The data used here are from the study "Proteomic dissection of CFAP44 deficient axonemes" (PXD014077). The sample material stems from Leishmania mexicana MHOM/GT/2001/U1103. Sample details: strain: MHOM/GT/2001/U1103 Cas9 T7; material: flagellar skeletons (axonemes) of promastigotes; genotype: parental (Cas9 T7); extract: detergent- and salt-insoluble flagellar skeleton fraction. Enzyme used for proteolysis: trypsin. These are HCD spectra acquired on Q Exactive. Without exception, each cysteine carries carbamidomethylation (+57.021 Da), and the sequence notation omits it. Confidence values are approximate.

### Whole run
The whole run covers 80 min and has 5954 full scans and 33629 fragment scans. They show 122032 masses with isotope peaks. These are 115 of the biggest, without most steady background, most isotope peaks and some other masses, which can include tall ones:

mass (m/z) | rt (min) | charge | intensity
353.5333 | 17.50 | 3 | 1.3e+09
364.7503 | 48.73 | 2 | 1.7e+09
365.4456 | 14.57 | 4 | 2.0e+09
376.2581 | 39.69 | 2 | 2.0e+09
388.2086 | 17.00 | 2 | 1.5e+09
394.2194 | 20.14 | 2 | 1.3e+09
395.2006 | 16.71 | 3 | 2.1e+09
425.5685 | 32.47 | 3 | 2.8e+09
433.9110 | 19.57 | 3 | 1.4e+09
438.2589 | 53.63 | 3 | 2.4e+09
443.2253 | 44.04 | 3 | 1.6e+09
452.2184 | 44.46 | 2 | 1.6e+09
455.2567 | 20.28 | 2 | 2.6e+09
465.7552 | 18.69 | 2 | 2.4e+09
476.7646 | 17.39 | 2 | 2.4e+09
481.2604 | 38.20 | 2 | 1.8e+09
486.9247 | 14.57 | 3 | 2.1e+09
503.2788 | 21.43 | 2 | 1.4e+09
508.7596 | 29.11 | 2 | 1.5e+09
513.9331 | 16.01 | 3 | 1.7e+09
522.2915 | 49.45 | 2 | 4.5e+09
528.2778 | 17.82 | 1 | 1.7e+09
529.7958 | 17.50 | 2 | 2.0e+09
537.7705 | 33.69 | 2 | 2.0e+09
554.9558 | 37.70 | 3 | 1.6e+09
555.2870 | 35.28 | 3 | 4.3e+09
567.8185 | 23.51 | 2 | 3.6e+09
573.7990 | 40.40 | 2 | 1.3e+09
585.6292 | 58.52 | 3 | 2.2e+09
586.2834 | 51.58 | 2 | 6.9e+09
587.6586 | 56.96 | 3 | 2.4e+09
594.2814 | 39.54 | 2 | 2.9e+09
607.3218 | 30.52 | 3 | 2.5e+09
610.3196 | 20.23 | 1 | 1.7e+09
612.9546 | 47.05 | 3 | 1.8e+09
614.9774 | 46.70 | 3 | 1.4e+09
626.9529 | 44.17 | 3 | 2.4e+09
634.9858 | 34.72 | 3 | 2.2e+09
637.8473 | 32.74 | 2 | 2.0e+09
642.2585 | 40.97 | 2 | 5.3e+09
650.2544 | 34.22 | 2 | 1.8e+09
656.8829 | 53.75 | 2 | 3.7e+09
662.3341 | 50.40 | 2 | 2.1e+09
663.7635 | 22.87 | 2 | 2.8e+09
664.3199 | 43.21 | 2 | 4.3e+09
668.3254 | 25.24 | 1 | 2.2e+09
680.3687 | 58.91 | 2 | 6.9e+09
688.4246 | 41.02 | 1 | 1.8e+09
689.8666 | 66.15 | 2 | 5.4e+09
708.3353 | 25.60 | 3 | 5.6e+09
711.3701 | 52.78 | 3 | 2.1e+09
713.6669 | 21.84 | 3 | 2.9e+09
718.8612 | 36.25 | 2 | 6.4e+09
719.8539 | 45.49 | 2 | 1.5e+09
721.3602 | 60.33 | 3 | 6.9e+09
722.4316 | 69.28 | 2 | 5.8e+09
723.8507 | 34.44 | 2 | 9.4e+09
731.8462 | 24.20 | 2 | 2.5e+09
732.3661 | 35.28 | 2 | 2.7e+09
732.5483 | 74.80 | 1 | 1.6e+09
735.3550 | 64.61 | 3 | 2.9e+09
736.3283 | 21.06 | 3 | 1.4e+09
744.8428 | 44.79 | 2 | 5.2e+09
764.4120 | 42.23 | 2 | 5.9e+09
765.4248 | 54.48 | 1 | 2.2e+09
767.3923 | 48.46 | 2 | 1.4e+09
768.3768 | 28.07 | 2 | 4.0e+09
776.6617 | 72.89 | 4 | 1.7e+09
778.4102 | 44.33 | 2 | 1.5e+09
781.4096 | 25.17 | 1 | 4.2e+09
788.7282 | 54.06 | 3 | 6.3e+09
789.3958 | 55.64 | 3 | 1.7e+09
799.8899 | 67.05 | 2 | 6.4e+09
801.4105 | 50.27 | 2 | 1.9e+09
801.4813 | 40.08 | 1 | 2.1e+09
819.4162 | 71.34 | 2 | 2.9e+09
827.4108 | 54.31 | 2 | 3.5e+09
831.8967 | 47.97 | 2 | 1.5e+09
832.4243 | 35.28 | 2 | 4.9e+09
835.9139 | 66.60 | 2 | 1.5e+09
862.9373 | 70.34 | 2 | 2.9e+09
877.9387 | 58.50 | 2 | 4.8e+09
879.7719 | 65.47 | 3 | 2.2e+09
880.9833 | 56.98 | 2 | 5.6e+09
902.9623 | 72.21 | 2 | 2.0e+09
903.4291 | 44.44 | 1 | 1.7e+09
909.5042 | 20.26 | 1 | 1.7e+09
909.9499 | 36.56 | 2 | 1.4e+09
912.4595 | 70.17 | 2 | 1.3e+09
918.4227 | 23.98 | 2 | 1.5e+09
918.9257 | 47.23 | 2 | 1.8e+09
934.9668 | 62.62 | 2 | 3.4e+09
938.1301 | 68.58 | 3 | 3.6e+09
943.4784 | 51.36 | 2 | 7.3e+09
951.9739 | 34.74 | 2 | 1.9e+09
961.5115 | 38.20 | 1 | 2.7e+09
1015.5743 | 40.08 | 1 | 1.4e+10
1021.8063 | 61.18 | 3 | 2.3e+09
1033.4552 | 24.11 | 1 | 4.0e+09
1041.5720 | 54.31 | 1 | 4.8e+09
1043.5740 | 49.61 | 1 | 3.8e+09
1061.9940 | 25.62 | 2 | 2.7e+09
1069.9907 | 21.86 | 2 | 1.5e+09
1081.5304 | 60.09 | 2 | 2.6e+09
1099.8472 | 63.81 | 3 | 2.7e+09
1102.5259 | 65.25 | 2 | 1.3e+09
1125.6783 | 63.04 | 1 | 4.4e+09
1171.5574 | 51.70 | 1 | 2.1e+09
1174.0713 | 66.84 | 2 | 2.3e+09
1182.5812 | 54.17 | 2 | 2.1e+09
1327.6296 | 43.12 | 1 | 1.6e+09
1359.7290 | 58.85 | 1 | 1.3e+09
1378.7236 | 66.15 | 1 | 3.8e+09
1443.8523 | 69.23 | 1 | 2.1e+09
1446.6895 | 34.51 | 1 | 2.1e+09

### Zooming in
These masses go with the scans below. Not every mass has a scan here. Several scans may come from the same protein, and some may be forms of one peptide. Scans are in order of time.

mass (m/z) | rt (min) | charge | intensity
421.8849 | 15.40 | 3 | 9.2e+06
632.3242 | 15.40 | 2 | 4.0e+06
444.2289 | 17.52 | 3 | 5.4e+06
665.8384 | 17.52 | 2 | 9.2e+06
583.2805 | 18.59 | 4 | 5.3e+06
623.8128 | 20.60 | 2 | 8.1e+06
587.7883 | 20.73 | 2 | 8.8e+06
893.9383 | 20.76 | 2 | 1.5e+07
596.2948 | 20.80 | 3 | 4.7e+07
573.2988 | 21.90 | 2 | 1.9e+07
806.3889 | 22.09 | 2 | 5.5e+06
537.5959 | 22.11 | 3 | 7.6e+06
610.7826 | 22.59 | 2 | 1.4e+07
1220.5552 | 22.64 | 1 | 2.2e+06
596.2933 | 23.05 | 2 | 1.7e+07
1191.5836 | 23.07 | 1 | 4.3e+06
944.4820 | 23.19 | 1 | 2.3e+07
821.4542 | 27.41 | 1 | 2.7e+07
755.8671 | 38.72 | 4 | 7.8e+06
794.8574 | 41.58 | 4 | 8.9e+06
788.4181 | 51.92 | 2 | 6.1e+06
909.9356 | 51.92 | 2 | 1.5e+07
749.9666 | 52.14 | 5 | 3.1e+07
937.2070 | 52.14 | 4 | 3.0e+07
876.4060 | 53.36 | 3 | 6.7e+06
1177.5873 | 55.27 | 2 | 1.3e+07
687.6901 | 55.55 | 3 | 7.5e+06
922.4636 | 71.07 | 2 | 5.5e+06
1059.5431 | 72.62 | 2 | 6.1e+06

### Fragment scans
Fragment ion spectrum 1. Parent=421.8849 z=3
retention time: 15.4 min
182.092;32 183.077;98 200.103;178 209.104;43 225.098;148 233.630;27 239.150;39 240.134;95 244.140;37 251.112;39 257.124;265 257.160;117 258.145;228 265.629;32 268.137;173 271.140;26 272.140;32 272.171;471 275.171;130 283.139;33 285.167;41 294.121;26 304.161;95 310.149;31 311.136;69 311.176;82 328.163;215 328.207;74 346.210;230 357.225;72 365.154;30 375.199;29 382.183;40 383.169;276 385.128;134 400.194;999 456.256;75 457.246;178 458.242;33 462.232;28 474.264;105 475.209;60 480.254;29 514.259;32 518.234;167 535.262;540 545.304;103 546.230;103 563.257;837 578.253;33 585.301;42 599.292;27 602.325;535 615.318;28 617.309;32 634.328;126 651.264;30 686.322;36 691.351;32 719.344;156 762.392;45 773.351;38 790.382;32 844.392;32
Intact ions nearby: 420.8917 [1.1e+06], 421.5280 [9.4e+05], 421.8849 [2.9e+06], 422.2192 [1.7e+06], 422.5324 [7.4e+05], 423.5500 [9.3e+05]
Fragment annotation: 400.194 b(3), 563.257 b(4), 535.262 a(4), 602.325 y(6), 383.169 b(3)-NH3, 257.124 internal GAQ, 346.210 y(3), 258.145 y(2)-NH3, 328.163 internal QAQ, 457.246 y(4)-NH3, 200.103 internal AQ, 268.137 b(2)-NH3, 719.344 b(6), 275.171 y(2), 257.160 y(2)-H2O, 474.264 y(4), 546.230 b(4)-NH3, 545.304 y(5), 456.256 y(4)-H2O, 762.392 a(7), 585.301 y(6)-NH3, 285.167 b(2), 382.183 b(3)-H2O, 773.351 b(7)-NH3, 790.382 b(7), 691.351 a(6), 271.140 internal AQA
Sequence: QRDYVGAQAQK, probability 0.99
From: Uncharacterized protein (LMXM_36_4260, E9ATL0)

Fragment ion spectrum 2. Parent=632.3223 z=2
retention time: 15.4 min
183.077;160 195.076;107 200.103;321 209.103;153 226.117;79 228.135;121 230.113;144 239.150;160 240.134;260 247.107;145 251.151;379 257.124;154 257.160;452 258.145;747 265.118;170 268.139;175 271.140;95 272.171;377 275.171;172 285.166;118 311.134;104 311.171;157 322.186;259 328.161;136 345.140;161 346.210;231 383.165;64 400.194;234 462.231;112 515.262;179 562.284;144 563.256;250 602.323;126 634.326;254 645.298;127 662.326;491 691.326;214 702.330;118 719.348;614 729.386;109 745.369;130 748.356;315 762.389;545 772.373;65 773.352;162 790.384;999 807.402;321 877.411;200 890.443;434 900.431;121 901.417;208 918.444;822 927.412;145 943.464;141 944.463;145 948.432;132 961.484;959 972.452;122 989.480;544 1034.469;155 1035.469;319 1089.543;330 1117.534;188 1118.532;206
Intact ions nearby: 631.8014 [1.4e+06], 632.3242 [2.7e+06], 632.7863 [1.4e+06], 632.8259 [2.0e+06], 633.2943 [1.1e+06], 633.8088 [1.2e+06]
Same neutral mass as scan 1, at another charge and at about the same time. The peaks in common include that scan's b(2), b(3), b(4), b(6), b(7), y(2), y(3) and y(6).
Fragment annotation: 790.384 b(7), 961.484 a(9), 918.444 b(8), 258.145 y(2)-NH3, 719.348 b(6), 762.389 a(7), 989.480 b(9), 662.326 b(5), 257.160 y(2)-H2O, 890.443 a(8), 1089.543 a(10), 200.103 internal AQ, 563.256 b(4), 400.194 b(3), 346.210 y(3), 901.417 b(8)-NH3, 1118.532 b(10) isotope, 1117.534 b(10), 268.139 b(2)-NH3, 275.171 y(2), 773.352 b(7)-NH3, 257.124 internal GAQ, 328.161 internal QAQ, 645.298 b(5)-NH3, 602.323 y(6), 972.452 b(9)-NH3, 900.431 b(8)-H2O, 228.135 internal VGA, 285.166 b(2), 271.140 internal AQA, 772.373 b(7)-H2O, 383.165 b(3)-NH3
Sequence: QRDYVGAQAQK, probability 0.90
From: Uncharacterized protein (LMXM_36_4260, E9ATL0)
Another precursor seems to contribute: TQDVEEASEQK, charge 2, m/z 632.28; its peaks: 230.113 b(2), 345.140 b(3), 562.284 y(5), 691.326 y(6), 1034.469 y(9)

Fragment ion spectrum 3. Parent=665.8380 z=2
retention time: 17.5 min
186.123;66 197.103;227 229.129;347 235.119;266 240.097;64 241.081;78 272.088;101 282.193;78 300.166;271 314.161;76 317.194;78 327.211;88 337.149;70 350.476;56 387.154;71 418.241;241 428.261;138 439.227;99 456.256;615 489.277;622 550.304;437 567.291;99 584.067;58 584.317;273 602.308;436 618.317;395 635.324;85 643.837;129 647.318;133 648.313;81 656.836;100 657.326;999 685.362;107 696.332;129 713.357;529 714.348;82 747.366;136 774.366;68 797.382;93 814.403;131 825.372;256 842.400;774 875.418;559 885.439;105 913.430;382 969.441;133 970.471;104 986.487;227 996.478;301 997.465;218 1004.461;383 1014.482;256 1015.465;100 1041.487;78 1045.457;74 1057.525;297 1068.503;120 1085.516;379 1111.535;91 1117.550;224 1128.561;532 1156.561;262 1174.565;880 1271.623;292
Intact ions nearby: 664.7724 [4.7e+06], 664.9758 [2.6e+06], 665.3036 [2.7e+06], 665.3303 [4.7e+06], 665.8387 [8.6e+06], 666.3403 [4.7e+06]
Fragment annotation: 657.326 p-NH3^2, 1174.565 y(11), 842.400 b(7), 489.277 y(5), 456.256 b(4), 875.418 y(8), 1128.561 a(11), 713.357 b(6), 618.317 y(6), 1004.461 y(9), 913.430 b(8), 1085.516 b(10), 229.129 y(2)-NH3, 996.478 b(9)-H2O, 1057.525 a(10), 584.317 b(5), 300.166 y(3)-NH3, 1156.561 b(11), 825.372 b(7)-NH3, 1014.482 b(9), 418.241 y(4), 197.103 b(2)-NH3, 986.487 a(9), 1117.550 y(10), 997.465 b(9)-NH3, 428.261 a(4), 747.366 y(7), 814.403 a(7), 696.332 b(6)-NH3, 1068.503 b(10)-NH3, 685.362 a(6), 885.439 a(8), 656.836 p-H2O^2, 567.291 b(5)-NH3, 439.227 b(4)-NH3, 327.211 b(3), 317.194 y(3)
Sequence: RGIEQEEATAAR, probability 0.99
From: Uncharacterized protein (LMXM_08_29_0350, E9AM44)

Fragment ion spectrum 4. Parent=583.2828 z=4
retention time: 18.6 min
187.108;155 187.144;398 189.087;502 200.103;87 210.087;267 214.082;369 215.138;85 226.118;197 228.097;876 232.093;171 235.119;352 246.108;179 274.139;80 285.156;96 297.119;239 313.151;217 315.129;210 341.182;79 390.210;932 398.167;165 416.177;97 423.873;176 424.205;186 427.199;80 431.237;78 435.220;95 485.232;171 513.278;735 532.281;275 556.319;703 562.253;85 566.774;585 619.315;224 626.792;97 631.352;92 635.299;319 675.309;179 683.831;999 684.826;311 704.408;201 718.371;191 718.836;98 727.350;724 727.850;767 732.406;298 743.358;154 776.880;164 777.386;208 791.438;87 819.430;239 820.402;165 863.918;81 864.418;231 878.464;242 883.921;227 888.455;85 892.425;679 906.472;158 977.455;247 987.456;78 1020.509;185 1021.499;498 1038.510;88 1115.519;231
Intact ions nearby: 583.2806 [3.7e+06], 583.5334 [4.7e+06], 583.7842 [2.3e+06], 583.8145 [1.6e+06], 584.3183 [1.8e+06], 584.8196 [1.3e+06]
Fragment annotation: 683.831 y(14)^2, 390.210 y(3), 228.097 b(3)-H2O, 727.850 b(17)^2, 727.350 y(15)^2, 892.425 y(19)^2, 566.774 y(12)^2, 189.087 b(2), 187.144 internal TL-CO, 214.082 internal SGS-H2O, 235.119 internal PH, 635.299 y(13)^2, 1115.519 y(12)-NH3, 883.921 y(19)-NH3^2, 315.129 b(4)-H2O, 777.386 y(16)^2 isotope, 718.371 y(6), 424.205 y(13)^3 isotope, 675.309 y(14)-NH3^2, 246.108 b(3), 423.873 y(13)^3, 232.093 internal SGS, 485.232 y(15)^3, 820.402 y(17)^2, 776.880 y(16)^2, 187.108 internal SV, 718.836 b(17)-H2O^2, 416.177 b(5)-H2O, 626.792 y(13)-NH3^2, 200.103 internal AGA, 215.138 internal TL, 562.253 y(5), 863.918 y(18)^2, 274.139 internal SSV, 987.456 y(10)-NH3
Sequence: TSGSTLGSSVSPHGAGAASRGDQSR, probability 0.99
From: Uncharacterized protein (LMXM_36_4260, E9ATL0)

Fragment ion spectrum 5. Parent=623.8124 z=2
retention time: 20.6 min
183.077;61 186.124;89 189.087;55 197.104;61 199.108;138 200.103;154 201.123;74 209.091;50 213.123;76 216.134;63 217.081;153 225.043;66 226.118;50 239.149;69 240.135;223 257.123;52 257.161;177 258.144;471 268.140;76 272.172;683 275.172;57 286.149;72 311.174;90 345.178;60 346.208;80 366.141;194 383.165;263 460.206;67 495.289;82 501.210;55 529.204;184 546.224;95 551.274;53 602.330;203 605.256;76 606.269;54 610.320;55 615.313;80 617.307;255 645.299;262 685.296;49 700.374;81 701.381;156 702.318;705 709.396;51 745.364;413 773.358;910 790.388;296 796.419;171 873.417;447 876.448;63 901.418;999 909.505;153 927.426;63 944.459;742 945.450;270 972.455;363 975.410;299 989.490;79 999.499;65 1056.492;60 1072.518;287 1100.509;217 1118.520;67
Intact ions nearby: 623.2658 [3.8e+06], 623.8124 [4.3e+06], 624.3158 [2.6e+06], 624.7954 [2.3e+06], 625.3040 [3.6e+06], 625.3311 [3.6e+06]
Compared with scan 2, the neutral mass is about 17.02 Da lighter. The peaks in common include scan 2's y(2), y(3) and y(6). Shifted by that mass: that scan's b(2) to 268.140, b(3) to 383.165, b(4) to 546.224, b(5) to 645.299, b(6) to 702.318.
Fragment annotation: 901.418 b(8), 773.358 b(7), 944.459 a(9), 702.318 b(6), 258.144 y(2)-NH3, 873.417 a(8), 745.364 a(7), 972.455 b(9), 1072.518 a(10), 383.165 b(3), 645.299 b(5), 617.307 a(5), 1100.509 b(10), 602.330 y(6), 366.141 b(3)-NH3, 529.204 b(4)-NH3, 257.161 y(2)-H2O, 200.103 internal AQ, 546.224 b(4), 346.208 y(3), 268.140 b(2), 275.172 y(2), 257.123 internal GAQ, 685.296 b(6)-NH3
Sequence: (pyro)-QRDYVGAQAQK, probability 0.99
From: Uncharacterized protein (LMXM_36_4260, E9ATL0)

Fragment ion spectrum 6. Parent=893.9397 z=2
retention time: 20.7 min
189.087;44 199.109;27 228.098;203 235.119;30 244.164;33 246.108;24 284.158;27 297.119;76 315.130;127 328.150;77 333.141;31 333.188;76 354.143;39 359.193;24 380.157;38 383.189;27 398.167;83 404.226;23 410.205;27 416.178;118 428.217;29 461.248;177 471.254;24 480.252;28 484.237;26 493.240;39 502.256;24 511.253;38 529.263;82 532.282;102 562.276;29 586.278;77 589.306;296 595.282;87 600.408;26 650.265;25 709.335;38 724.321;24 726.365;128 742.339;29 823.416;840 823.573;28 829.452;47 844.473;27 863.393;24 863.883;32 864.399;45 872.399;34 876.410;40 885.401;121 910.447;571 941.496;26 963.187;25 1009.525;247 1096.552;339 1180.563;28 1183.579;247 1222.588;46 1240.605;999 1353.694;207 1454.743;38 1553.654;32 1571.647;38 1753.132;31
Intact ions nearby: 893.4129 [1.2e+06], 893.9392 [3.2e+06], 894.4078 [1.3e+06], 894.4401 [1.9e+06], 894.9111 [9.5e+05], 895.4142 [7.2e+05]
Fragment annotation: 1240.605 y(14), 823.416 y(9), 910.447 y(10), 1096.552 y(12), 589.306 y(7), 1183.579 y(13), 1009.525 y(11), 1353.694 y(15), 228.098 b(3)-H2O, 461.248 y(5), 726.365 y(8), 315.130 b(4)-H2O, 416.178 b(5)-H2O, 532.282 y(6), 529.263 b(6)-H2O, 586.278 b(7)-H2O, 333.188 y(3), 1222.588 y(14)-H2O, 189.087 b(2), 1454.743 y(16), 709.335 y(8)-NH3, 333.141 b(4), 235.119 internal PH, 1180.563 b(13)-H2O, 246.108 b(3), 359.193 internal GSTL, 404.226 y(4)
Sequence: TSGSTLGSSVSPHGAGAASR, probability 0.99
From: Uncharacterized protein (LMXM_36_4260, E9ATL0)

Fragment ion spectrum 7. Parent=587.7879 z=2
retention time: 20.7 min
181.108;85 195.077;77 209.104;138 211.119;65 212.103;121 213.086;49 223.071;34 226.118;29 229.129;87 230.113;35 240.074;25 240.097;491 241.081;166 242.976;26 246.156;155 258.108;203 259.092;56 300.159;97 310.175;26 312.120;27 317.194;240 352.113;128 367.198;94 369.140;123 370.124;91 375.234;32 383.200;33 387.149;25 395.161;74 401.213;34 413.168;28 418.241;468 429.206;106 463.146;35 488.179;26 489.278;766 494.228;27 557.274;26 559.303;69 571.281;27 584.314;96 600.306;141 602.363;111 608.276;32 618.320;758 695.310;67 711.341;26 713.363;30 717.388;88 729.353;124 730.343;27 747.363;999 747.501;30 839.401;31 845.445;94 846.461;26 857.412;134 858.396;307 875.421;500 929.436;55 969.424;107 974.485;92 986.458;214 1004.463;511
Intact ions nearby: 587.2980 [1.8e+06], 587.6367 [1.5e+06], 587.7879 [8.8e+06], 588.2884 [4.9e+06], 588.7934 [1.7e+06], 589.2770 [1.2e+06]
Relative to scan 3, the neutral mass is about 156.10 Da lighter. Shared peaks include scan 3's y(3), y(4), y(5), y(6), y(7), y(8) and y(9). Moved by the same mass: scan 3's b(4) to 300.159 (b(3) here).
Fragment annotation: 747.363 y(7), 489.278 y(5), 618.320 y(6), 1004.463 y(9), 875.421 y(8), 240.097 internal EQ-H2O, 418.241 y(4), 317.194 y(3), 986.458 y(9)-H2O, 258.108 internal EQ, 241.081 internal EE-H2O, 246.156 y(2), 600.306 y(6)-H2O, 857.412 y(8)-H2O, 729.353 y(7)-H2O, 369.140 internal EQE-H2O, 429.206 y(8)-H2O^2, 300.159 b(3), 229.129 y(2)-NH3, 259.092 internal EE, 230.113 internal EQ-CO, 401.213 y(4)-NH3, 730.343 y(7)-NH3, 387.149 internal EQE
Sequence: GIEQEEATAAR, probability 0.99
From: Uncharacterized protein (LMXM_08_29_0350, E9AM44)
Another precursor seems to contribute: ARLQDETDTQRLADK, charge 3, m/z 587.30; its peaks: 584.314 b(5), 602.363 y(5), 713.363 b(6), 929.436 b(8)

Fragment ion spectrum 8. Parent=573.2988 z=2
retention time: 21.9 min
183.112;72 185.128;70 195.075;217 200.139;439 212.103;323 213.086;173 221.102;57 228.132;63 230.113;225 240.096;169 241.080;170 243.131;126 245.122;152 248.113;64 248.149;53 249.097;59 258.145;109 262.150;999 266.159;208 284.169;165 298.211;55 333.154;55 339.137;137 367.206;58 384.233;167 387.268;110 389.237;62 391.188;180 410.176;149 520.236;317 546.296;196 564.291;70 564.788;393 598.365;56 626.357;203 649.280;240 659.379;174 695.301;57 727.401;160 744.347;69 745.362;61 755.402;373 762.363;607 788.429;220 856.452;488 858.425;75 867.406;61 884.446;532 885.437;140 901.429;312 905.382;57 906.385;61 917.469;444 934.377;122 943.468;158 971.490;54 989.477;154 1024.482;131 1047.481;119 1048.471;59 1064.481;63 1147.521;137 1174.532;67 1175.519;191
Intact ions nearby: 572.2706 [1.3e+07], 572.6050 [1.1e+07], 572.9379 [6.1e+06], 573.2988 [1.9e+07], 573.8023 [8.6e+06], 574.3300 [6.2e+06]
Fragment annotation: 262.150 y(2), 762.363 y(6), 884.446 b(7), 856.452 a(7), 200.139 a(2), 564.788 p-NH3^2, 755.402 b(6), 520.236 y(4), 901.429 y(7)-NH3, 649.280 y(5), 626.357 b(5), 391.188 y(3), 384.233 b(3), 245.122 y(2)-NH3, 243.131 internal LE, 564.291 p-H2O^2, 744.347 y(6)-H2O, 228.132 b(2), 867.406 b(7)-NH3, 367.206 b(3)-NH3, 598.365 a(5), 971.490 b(8)
Sequence: NLRLEEESR, probability 0.99
From: Uncharacterized protein (LMXM_36_4260, E9ATL0)
Another precursor seems to contribute: TQEEINSAVR, charge 2, m/z 573.79; its peaks: 230.113 b(2), 546.296 y(5), 659.379 y(6), 788.429 y(7), 917.469 y(8)

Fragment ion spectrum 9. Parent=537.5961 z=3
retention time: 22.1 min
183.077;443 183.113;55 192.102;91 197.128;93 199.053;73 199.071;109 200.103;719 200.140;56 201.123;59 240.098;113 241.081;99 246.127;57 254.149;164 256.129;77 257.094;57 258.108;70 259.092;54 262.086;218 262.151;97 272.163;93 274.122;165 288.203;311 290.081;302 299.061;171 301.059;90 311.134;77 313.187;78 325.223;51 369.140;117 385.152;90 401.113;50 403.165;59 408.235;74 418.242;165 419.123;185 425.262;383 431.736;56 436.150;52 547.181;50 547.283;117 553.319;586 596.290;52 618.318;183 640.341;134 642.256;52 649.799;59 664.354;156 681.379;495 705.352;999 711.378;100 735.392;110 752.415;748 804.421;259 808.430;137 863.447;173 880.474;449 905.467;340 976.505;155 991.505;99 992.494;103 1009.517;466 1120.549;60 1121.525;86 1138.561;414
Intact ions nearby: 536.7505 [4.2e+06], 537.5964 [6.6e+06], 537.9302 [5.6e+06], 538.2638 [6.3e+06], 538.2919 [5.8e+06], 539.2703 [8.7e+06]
Fragment annotation: 752.415 y(6), 200.103 b(2), 553.319 y(4), 681.379 y(5), 1009.517 y(8), 880.474 y(7), 183.077 b(2)-NH3, 1138.561 y(9), 425.262 y(3), 288.203 y(2), 290.081 internal CE, 262.086 internal CE-CO, 419.123 internal CEE, 863.447 y(7)-NH3, 274.122 internal LC, 664.354 y(5)-NH3, 240.098 internal EQ-H2O, 735.392 y(6)-NH3, 992.494 y(8)-NH3, 241.081 internal EE-H2O, 991.505 y(8)-H2O, 385.152 internal LCE-H2O, 1121.525 y(9)-NH3, 313.187 b(3), 408.235 y(3)-NH3, 258.108 internal EQ, 1120.549 y(9)-H2O, 649.799 y(10)^2, 403.165 internal LCE, 246.127 internal LC-CO, 259.092 internal EE, 547.181 internal CEEQ, 401.113 internal CEE-H2O
Sequence: AQLCEEQAQQHLR, probability 0.99
From: Uncharacterized protein (LMXM_08_29_0350, E9AM44)

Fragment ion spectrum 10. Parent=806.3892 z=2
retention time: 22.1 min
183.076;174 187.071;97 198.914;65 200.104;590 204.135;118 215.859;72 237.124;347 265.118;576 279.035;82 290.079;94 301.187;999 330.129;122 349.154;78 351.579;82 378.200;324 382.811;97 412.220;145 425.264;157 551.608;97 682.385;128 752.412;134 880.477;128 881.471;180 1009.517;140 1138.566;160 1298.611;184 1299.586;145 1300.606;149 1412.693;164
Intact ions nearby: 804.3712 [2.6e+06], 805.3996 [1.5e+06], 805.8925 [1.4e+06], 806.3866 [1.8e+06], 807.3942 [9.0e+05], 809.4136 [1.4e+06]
Fragment annotation: 200.104 b(2), 1298.611 y(10), 183.076 b(2)-NH3, 1138.566 y(9), 425.264 y(3), 1009.517 y(8), 752.412 y(6), 880.477 y(7)
Sequence: AQLCEEQAQQHLR with an M+1 precursor, probability 0.99
From: Uncharacterized protein (LMXM_08_29_0350, E9AM44)

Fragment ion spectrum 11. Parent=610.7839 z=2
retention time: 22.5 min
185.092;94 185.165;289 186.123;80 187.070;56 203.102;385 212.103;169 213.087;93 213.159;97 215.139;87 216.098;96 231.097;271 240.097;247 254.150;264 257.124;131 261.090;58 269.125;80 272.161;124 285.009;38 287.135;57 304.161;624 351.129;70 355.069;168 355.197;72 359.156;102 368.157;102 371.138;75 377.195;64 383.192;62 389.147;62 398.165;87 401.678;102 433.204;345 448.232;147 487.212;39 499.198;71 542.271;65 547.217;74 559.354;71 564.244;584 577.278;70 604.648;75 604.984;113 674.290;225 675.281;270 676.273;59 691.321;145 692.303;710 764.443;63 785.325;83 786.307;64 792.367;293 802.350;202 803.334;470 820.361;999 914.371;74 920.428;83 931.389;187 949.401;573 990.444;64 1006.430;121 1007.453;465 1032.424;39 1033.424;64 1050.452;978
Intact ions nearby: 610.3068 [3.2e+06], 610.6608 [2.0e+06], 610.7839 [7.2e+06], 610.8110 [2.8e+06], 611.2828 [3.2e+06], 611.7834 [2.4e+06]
Fragment annotation: 820.361 y(6), 1050.452 y(8), 692.303 y(5), 304.161 y(2), 564.244 y(4), 949.401 y(7), 803.334 y(6)-NH3, 203.102 internal TE-CO, 433.204 y(3), 231.097 internal TE, 675.281 y(5)-NH3, 254.150 b(3)-H2O, 674.290 y(5)-H2O, 802.350 y(6)-H2O, 931.389 y(7)-H2O, 257.124 internal QQ, 272.161 b(3), 401.678 y(6)-H2O^2, 359.156 internal TEQ, 213.087 internal TE-H2O, 215.139 internal IT, 371.138 internal QME-H2O, 547.217 y(4)-NH3, 1033.424 y(8)-NH3, 389.147 internal QME, 383.192 b(4)-H2O, 261.090 internal ME, 287.135 y(2)-NH3, 487.212 internal TEQQ
Sequence: GITEQQMEER, probability 0.99
From: Uncharacterized protein (LMXM_36_4260, E9ATL0)
Another precursor seems to contribute: VLSQTNEAAMR, charge 2, m/z 610.31; its peaks: 213.159 b(2), 377.195 y(3), 448.232 y(4), 577.278 y(5), 691.321 y(6), 792.367 y(7), 920.428 y(8), 1007.453 y(9)

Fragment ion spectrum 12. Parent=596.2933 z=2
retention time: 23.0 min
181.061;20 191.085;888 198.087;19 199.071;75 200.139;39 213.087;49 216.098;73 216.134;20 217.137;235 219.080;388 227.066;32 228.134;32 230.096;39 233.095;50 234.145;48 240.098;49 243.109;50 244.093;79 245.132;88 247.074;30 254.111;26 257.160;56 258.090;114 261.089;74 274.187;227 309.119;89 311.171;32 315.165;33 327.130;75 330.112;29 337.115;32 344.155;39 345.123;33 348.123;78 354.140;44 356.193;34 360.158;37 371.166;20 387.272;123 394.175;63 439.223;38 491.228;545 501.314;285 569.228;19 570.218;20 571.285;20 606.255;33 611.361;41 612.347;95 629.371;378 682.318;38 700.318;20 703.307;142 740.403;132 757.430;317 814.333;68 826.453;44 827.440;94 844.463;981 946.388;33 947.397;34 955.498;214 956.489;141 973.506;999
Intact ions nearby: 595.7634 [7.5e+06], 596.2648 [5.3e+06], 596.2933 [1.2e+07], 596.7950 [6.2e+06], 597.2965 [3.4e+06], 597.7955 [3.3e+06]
Fragment annotation: 973.506 y(8), 844.463 y(7), 191.085 a(2), 219.080 b(2), 629.371 y(5), 757.430 y(6), 501.314 y(4), 274.187 y(2), 955.498 y(8)-H2O, 740.403 y(6)-NH3, 387.272 y(3), 612.347 y(5)-NH3, 827.440 y(7)-NH3, 348.123 b(3), 261.089 internal ME, 216.098 internal SQ, 257.160 y(2)-NH3, 243.109 internal QN, 233.095 internal ME-CO, 826.453 y(7)-H2O, 344.155 internal SQQ, 200.139 internal NI-CO, 356.193 internal QNI, 228.134 internal NI, 330.112 b(3)-H2O, 371.166 internal QQN, 198.087 internal SQ-H2O
Sequence: SMESQQNIVR, probability 0.99
From: Uncharacterized protein (LMXM_36_4260, E9ATL0)
Another precursor seems to contribute: LMDQPDPCSK, charge 2, m/z 595.76; its peaks: 234.145 y(2), 245.132 b(2), 360.158 b(3), 394.175 y(3), 491.228 y(4), 606.255 y(5), 703.307 y(6), 946.388 y(8)

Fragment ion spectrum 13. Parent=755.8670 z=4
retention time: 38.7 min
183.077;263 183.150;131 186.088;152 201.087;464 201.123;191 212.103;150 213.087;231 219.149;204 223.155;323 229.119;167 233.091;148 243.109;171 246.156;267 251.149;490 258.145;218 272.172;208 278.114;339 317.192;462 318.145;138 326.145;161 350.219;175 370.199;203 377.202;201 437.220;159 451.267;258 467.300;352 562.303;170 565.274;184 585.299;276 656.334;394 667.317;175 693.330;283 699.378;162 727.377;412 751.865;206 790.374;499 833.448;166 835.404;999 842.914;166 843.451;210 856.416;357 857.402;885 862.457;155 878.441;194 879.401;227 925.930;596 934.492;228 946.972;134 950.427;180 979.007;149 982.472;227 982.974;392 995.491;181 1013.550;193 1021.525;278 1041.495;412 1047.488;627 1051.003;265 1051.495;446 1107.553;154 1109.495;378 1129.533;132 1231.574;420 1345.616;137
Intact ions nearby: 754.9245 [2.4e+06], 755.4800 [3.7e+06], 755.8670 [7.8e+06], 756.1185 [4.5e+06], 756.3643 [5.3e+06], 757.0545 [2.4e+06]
Fragment annotation: 835.404 y(7), 857.402 y(15)^2, 1047.488 y(9), 925.930 y(16)^2, 201.087 b(2), 1231.574 y(11), 982.974 y(17)^2 isotope, 693.330 y(5), 585.299 b(10)^2, 1051.003 y(18)^2, 183.077 b(2)-H2O, 451.267 internal TVLH, 982.472 y(17)^2, 565.274 y(4), 950.427 y(8), 350.219 internal VLH, 667.317 internal PDRNPS, 1107.553 y(19)^2, 1345.616 y(12)
Sequence: EAYNQTVLHIHPDRNPSPDAAQQFDR with an M+1 precursor, probability 0.95
From: J domain-containing protein (LMXM_26_1200, E9AY99)

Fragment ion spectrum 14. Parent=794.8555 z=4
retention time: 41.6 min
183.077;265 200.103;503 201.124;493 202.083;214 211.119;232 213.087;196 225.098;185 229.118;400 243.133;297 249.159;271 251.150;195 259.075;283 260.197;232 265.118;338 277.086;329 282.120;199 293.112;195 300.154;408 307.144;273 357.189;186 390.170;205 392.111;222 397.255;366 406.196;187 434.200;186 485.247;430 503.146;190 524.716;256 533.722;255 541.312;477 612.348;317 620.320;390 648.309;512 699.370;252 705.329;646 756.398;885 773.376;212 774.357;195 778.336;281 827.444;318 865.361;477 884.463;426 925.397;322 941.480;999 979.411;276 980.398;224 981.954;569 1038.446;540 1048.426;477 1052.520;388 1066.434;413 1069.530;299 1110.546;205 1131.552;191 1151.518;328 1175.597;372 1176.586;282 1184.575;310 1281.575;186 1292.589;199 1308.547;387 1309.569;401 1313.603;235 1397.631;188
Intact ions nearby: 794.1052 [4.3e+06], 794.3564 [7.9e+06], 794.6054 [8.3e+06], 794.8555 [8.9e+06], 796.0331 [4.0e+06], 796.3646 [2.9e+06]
Fragment annotation: 200.103 b(2), 1309.569 y(11)-H2O, 925.397 y(8), 778.336 y(7), 183.077 b(2)-NH3, 282.120 y(5)^2, 434.200 y(4)
Sequence: AQLCEEQAQQHLREQCELFTNESGDR, probability 0.60
From: Uncharacterized protein (LMXM_08_29_0350, E9AM44), if the peptide is right

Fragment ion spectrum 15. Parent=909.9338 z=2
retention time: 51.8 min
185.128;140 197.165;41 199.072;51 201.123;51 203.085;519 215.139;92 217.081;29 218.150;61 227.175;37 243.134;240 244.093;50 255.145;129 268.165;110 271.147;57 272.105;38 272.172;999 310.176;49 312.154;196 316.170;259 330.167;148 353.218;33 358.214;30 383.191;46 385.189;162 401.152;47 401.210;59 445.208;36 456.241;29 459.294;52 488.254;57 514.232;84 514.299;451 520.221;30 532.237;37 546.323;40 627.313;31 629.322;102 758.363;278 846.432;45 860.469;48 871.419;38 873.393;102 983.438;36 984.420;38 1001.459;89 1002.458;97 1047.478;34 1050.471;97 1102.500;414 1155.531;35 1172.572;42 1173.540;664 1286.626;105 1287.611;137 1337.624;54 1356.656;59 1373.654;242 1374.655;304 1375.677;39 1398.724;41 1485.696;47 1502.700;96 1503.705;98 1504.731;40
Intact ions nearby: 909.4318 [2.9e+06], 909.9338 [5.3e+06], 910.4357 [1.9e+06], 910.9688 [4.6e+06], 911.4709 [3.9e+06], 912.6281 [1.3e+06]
Fragment annotation: 272.172 y(2), 1173.540 y(10), 203.085 b(2), 514.299 y(4), 1102.500 y(9), 1374.655 y(12) isotope, 758.363 y(6), 316.170 b(3), 1373.654 y(12), 243.134 internal LE, 312.154 internal LES-H2O, 330.167 internal LES, 185.128 internal AL, 255.145 y(2)-NH3, 1286.626 y(11), 873.393 y(7), 629.322 y(5), 1503.705 y(13) isotope, 1002.458 y(8) isotope, 1502.700 y(13), 215.139 internal LE-CO, 1001.459 y(8), 514.232 b(5)-H2O, 401.210 y(3), 201.123 internal SI, 199.072 internal ES-H2O, 244.093 internal QD, 984.420 y(8)-NH3, 532.237 b(5), 983.438 y(8)-H2O, 445.208 b(4), 1155.531 y(10)-H2O, 627.313 b(6)-H2O, 217.081 internal ES
Sequence: MALESIATQDEDLEPR with an M+1 precursor, probability 0.99
From: Uncharacterized protein (LMXM_36_4260, E9ATL0)

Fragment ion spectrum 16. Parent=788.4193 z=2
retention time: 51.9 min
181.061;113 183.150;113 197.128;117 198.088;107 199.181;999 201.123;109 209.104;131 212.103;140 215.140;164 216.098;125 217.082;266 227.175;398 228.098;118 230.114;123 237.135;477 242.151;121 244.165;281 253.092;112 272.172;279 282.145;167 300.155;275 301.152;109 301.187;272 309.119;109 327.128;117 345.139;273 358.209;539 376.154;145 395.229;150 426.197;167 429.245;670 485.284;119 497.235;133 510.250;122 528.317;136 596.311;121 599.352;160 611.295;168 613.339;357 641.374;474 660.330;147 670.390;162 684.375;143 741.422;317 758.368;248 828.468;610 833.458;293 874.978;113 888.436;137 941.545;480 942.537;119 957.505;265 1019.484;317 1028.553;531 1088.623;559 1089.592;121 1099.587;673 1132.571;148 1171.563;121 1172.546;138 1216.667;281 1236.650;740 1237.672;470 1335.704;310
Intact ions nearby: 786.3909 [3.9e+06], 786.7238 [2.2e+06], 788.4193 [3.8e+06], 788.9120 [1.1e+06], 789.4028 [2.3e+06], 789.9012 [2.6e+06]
Fragment annotation: 429.245 y(5), 828.468 y(10), 1088.623 y(12), 358.209 y(4), 941.545 y(11), 741.422 y(9), 244.165 y(2), 1216.667 y(14), 301.187 y(3), 670.390 y(8), 599.352 y(7), 212.103 internal GGP, 888.436 b(11)-H2O, 528.317 y(6), 216.098 internal SAG, 230.114 internal SAA, 242.151 internal AAV, 301.152 internal SAAA, 198.088 internal SAG-H2O
Sequence: GGSSAGAFLSAAAVAGGPK, probability 0.90
From: Uncharacterized protein (LMXM_08_29_0350, E9AM44)

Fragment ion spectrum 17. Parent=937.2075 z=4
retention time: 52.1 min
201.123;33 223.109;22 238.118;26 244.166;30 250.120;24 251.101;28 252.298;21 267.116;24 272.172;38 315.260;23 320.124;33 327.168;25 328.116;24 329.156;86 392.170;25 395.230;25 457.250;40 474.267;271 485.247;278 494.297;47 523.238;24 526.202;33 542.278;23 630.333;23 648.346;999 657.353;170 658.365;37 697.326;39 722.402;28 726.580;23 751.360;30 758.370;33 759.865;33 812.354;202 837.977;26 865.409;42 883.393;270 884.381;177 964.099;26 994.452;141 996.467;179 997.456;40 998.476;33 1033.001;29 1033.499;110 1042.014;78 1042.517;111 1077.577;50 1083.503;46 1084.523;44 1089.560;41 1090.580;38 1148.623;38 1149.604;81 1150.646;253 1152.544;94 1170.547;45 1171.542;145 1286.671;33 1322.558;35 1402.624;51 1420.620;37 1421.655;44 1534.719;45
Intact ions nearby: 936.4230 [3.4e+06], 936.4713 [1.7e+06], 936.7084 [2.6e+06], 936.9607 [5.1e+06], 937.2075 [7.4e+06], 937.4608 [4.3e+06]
Fragment annotation: 485.247 b(5), 474.267 y(4), 883.393 b(9), 812.354 b(8), 996.467 b(10), 1171.542 b(12) isotope, 994.452 y(8), 1042.517 y(18)^2 isotope, 1033.499 y(18)-NH3^2, 1152.544 b(12)-H2O, 329.156 b(3), 1042.014 y(18)^2, 1402.624 b(14)-H2O, 1083.503 b(11), 1170.547 b(12), 865.409 y(7), 457.250 y(4)-NH3, 697.326 b(7), 1420.620 b(14), 201.123 internal LS, 758.370 b(15)-H2O^2, 759.865 y(12)^2, 751.360 y(12)-NH3^2, 1033.001 y(18)-H2O^2, 251.101 internal SY, 328.116 internal PDD, 223.109 internal SY-CO
Sequence: RGDGVPDDALSSYSLQPAAPLDRPRDEEFDAVER with an M+2 precursor, probability 0.90
From: Uncharacterized protein (LMXM_36_4260, E9ATL0)

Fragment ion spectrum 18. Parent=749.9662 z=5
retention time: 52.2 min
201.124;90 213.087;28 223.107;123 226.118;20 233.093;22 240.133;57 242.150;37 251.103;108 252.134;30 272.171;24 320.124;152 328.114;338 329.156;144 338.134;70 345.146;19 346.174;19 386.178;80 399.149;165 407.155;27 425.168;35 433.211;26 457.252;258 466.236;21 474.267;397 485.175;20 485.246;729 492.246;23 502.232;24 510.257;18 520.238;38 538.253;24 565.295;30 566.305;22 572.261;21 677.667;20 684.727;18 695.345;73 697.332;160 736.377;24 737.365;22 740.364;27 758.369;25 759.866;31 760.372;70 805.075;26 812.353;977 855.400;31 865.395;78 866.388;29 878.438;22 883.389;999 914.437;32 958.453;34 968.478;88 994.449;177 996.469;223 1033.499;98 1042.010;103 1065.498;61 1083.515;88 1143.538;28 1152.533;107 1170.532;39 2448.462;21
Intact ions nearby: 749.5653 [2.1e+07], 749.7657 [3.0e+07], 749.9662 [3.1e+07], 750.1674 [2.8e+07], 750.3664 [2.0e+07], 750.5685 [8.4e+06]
Fragment annotation: 883.389 b(9), 812.353 b(8), 485.246 b(5), 474.267 y(4), 328.114 internal PDD, 457.252 a(5), 996.469 b(10), 994.449 y(8), 399.149 internal PDDA, 697.332 b(7), 320.124 internal SSY-H2O, 329.156 b(3), 223.107 internal SY-CO, 251.103 internal SY, 1152.533 b(12)-H2O, 1042.010 y(18)^2, 1033.499 y(18)-NH3^2, 201.124 internal LS, 968.478 a(10), 1083.515 b(11), 386.178 b(4), 865.395 y(7), 760.372 y(12)^2 isotope, 338.134 internal SSY, 1065.498 b(11)-H2O, 240.133 internal PAA, 1170.532 b(12), 242.150 internal LQ, 425.168 internal SSYS, 759.866 y(12)^2, 855.400 a(9), 565.295 internal PAAPLD, 213.087 internal PD, 433.211 y(7)^2, 492.246 internal YSLQ, 233.093 internal SY-H2O, 572.261 y(5)-NH3, 226.118 internal QP
Sequence: RGDGVPDDALSSYSLQPAAPLDRPRDEEFDAVER with an M+2 precursor, probability 0.90
From: Uncharacterized protein (LMXM_36_4260, E9ATL0)

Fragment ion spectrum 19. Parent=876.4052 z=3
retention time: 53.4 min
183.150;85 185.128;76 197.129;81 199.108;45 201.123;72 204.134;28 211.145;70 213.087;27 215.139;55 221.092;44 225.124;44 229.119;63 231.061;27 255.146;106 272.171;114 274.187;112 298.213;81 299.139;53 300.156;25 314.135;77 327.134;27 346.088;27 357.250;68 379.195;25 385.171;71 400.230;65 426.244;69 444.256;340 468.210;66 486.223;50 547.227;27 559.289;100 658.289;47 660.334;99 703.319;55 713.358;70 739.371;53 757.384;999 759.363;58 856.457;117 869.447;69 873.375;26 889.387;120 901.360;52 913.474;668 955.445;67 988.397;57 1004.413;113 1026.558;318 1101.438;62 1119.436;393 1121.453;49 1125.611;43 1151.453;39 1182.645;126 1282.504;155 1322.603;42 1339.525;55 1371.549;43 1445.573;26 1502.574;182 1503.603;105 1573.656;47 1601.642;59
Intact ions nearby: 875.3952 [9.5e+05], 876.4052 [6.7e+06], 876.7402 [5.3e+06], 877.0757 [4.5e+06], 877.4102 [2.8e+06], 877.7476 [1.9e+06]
Fragment annotation: 757.384 y(7), 913.474 y(9), 1119.436 b(11), 444.256 y(4), 1026.558 y(10), 1502.574 b(14), 1282.504 b(12), 1182.645 y(12), 889.387 b(9), 856.457 y(8), 272.171 y(2), 1004.413 b(10), 255.146 y(2)-NH3, 559.289 y(5), 660.334 y(6), 197.129 internal VP, 314.135 internal PTD, 385.171 internal PTDA, 426.244 y(4)-H2O, 1101.438 b(11)-H2O, 1601.642 b(15), 703.319 b(7), 299.139 internal YY-CO, 739.371 y(7)-H2O, 486.223 internal PTDAT, 1573.656 a(15), 199.108 internal PT, 221.092 internal YG, 1125.611 y(11), 346.088 internal DDD, 327.134 internal YY, 547.227 b(5), 231.061 internal DD, 1445.573 b(13), 379.195 y(7)^2
Sequence: MSGRDGVADDDYYGVLGVPTDATPR, probability 0.99
From: J domain-containing protein (LMXM_26_1200, E9AY99)

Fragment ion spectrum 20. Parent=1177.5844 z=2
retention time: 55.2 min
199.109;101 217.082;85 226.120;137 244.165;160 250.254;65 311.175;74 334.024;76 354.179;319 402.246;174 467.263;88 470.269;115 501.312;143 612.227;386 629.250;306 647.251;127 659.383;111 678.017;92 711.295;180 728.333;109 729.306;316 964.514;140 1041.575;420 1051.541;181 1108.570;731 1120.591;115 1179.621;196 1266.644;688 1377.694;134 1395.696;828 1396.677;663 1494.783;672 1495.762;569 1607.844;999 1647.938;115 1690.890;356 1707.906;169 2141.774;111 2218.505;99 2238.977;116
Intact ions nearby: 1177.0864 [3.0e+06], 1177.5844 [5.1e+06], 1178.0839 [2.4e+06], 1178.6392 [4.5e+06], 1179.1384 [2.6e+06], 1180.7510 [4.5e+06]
Fragment annotation: 1607.844 y(16), 1395.696 y(14), 1108.570 y(11), 1266.644 y(13), 1494.783 y(15), 729.306 b(8)-NH3, 629.250 b(7)-H2O, 1179.621 y(12), 1051.541 y(10), 402.246 y(3), 501.312 y(4), 964.514 y(9), 1377.694 y(14)-H2O, 647.251 b(7), 659.383 y(6), 728.333 b(8)-H2O, 217.082 b(2)
Sequence: TDNSGTAVLVESAGSGTFGTVVQR with an M+1 precursor, probability 0.98
From: Uncharacterized protein (LMXM_36_4260, E9ATL0)

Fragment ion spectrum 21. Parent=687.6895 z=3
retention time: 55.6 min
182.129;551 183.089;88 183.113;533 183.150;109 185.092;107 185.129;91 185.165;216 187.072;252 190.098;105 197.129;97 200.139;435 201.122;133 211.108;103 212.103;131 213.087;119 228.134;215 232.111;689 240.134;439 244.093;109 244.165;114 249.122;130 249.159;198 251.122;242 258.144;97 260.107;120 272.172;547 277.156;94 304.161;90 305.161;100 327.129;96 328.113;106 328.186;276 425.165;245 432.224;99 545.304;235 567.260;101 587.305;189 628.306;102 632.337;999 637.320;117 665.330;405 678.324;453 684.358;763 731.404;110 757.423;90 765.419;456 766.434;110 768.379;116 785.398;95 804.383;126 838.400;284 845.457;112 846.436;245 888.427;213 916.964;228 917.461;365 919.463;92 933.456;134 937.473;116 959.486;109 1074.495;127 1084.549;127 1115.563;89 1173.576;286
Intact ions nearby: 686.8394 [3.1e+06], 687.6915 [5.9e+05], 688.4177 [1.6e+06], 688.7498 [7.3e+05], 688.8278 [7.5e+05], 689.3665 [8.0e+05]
Fragment annotation: 632.337 y(5), 200.139 a(2), 665.330 b(12)^2, 917.461 y(16)^2 isotope, 838.400 b(8)-NH3, 545.304 y(4), 916.964 y(16)^2, 228.134 b(2), 1084.549 b(10)-NH3, 937.473 b(9)-NH3, 731.404 y(6), 244.093 internal GEG, 959.486 y(8), 211.108 b(2)-NH3, 432.224 y(3), 304.161 y(2)
Sequence: QVGEGLRDVFNNVSLQER with an M+1 precursor, probability 0.90
From: Uncharacterized protein (LMXM_08_29_0350, E9AM44)

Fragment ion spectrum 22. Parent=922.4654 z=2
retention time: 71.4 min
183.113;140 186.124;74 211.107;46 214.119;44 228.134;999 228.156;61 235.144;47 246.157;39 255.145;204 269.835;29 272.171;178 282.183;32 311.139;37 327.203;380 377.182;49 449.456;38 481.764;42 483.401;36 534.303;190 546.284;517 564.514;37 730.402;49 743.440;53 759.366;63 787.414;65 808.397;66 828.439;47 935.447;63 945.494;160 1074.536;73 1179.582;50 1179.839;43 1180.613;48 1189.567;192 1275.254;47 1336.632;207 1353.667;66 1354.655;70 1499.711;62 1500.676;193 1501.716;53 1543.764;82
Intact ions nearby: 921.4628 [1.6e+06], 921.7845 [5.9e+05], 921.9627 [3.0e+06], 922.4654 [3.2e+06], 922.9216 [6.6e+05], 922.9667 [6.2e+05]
Fragment annotation: 228.134 b(2), 546.284 y(10)^2, 327.203 b(3), 1336.632 y(12)-NH3, 255.145 y(2)-NH3, 1189.567 y(11)-NH3, 534.303 y(4), 272.171 y(2), 945.494 y(9)-NH3, 186.124 internal NV-CO, 1074.536 y(10)-NH3, 1353.667 y(12), 808.397 y(14)^2, 787.414 y(7)-NH3, 377.182 internal NVY, 730.402 y(6)-NH3, 211.107 b(2)-NH3, 214.119 internal NV, 481.764 y(9)^2, 311.139 internal YF
Sequence: INVYFDESAGGRYVPR with an M+1 precursor, probability 0.90
From: Tubulin beta chain (LMXM_32_0794, E9B3R4)

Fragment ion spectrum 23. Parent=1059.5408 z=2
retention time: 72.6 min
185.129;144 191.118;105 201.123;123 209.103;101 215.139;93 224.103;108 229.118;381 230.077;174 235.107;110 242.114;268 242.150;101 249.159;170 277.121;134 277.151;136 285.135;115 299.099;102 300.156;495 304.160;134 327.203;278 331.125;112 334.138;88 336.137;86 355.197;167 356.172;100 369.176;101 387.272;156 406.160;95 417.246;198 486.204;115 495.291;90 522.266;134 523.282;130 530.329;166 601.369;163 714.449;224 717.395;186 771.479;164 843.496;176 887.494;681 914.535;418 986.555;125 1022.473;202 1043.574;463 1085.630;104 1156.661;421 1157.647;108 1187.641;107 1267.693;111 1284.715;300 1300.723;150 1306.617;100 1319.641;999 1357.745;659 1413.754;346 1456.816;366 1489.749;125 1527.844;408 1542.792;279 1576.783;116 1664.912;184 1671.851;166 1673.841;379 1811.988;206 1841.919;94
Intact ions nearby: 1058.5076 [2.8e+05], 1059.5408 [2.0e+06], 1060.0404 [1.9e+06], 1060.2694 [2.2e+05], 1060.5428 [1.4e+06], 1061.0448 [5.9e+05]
Fragment annotation: 300.156 b(3), 1043.574 y(9), 1156.661 y(10), 914.535 y(8), 229.118 b(2), 1413.754 y(12), 1284.715 y(11), 1542.792 y(13), 714.449 y(6), 417.246 y(3), 843.496 y(7), 530.329 y(4), 1671.851 y(14), 601.369 y(5), 304.160 y(2), 201.123 a(2), 1267.693 y(11)-NH3, 406.160 internal FEE, 334.138 internal DAF
Sequence: IDAFEEEQLEAELALLER, probability 0.90
From: Uncharacterized protein (LMXM_36_4260, E9ATL0)

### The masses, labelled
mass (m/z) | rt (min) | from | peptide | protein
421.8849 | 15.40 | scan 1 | QRDYVGAQAQK | Uncharacterized protein (E9ATL0)
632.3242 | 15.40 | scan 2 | QRDYVGAQAQK | Uncharacterized protein (E9ATL0)
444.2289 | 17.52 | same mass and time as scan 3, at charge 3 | RGIEQEEATAAR | Uncharacterized protein (E9AM44)
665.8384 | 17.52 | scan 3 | RGIEQEEATAAR | Uncharacterized protein (E9AM44)
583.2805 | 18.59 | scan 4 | TSGSTLGSSVSPHGAGAASRGDQSR | Uncharacterized protein (E9ATL0)
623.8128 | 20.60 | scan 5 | (pyro)-QRDYVGAQAQK | Uncharacterized protein (E9ATL0)
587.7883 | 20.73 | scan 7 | GIEQEEATAAR | Uncharacterized protein (E9AM44)
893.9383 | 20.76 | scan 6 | TSGSTLGSSVSPHGAGAASR | Uncharacterized protein (E9ATL0)
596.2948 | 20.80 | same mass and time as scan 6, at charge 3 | TSGSTLGSSVSPHGAGAASR | Uncharacterized protein (E9ATL0)
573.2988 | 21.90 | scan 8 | NLRLEEESR | Uncharacterized protein (E9ATL0)
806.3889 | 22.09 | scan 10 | AQLCEEQAQQHLR with an M+1 precursor | Uncharacterized protein (E9AM44)
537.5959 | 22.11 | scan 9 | AQLCEEQAQQHLR | Uncharacterized protein (E9AM44)
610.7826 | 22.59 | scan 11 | GITEQQMEER | Uncharacterized protein (E9ATL0)
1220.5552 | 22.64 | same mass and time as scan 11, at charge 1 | GITEQQMEER | Uncharacterized protein (E9ATL0)
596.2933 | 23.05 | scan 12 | SMESQQNIVR | Uncharacterized protein (E9ATL0)
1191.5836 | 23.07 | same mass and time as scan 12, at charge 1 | SMESQQNIVR | Uncharacterized protein (E9ATL0)
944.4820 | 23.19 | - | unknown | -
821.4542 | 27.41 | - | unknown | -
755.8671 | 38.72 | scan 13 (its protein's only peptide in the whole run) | EAYNQTVLHIHPDRNPSPDAAQQFDR with an M+1 precursor | J domain-containing protein (E9AY99) (rests on one peptide)
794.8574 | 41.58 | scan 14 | AQLCEEQAQQHLREQCELFTNESGDR (uncertain) | Uncharacterized protein (E9AM44), if the peptide is right
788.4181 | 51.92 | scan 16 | GGSSAGAFLSAAAVAGGPK | Uncharacterized protein (E9AM44)
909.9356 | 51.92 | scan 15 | MALESIATQDEDLEPR with an M+1 precursor | Uncharacterized protein (E9ATL0)
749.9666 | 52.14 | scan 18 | RGDGVPDDALSSYSLQPAAPLDRPRDEEFDAVER with an M+2 precursor | Uncharacterized protein (E9ATL0)
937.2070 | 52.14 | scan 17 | RGDGVPDDALSSYSLQPAAPLDRPRDEEFDAVER with an M+2 precursor | Uncharacterized protein (E9ATL0)
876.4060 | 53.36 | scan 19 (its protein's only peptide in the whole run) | MSGRDGVADDDYYGVLGVPTDATPR | J domain-containing protein (E9AY99) (rests on one peptide)
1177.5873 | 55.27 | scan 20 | TDNSGTAVLVESAGSGTFGTVVQR with an M+1 precursor | Uncharacterized protein (E9ATL0)
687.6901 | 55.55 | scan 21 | QVGEGLRDVFNNVSLQER with an M+1 precursor | Uncharacterized protein (E9AM44)
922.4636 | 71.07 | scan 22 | INVYFDESAGGRYVPR with an M+1 precursor | Tubulin beta chain (E9B3R4)
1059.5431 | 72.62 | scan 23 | IDAFEEEQLEAELALLER | Uncharacterized protein (E9ATL0)

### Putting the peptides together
- Scans 1, 2, 4, 5, 6, 8, 11, 12, 15, 17, 18, 20 and 23: 10 peptides of Uncharacterized protein (LMXM_36_4260, E9ATL0). These scans cover residues 66-124, 128-143, 176-184, 188-197, 219-236, 275-285, 357-366 and 382-405 of its 431 residues.
- Scans 3, 7, 9, 10, 16 and 21: 5 peptides of Uncharacterized protein (LMXM_08_29_0350, E9AM44). These scans cover residues 131-149, 598-615, 738-750 and 928-939 of its 1367 residues. Scan 14 may belong here too.
- Scans 13 and 19: 2 peptides of J domain-containing protein (LMXM_26_1200, E9AY99). These scans cover residues 272-296 and 300-325 of its 652 residues.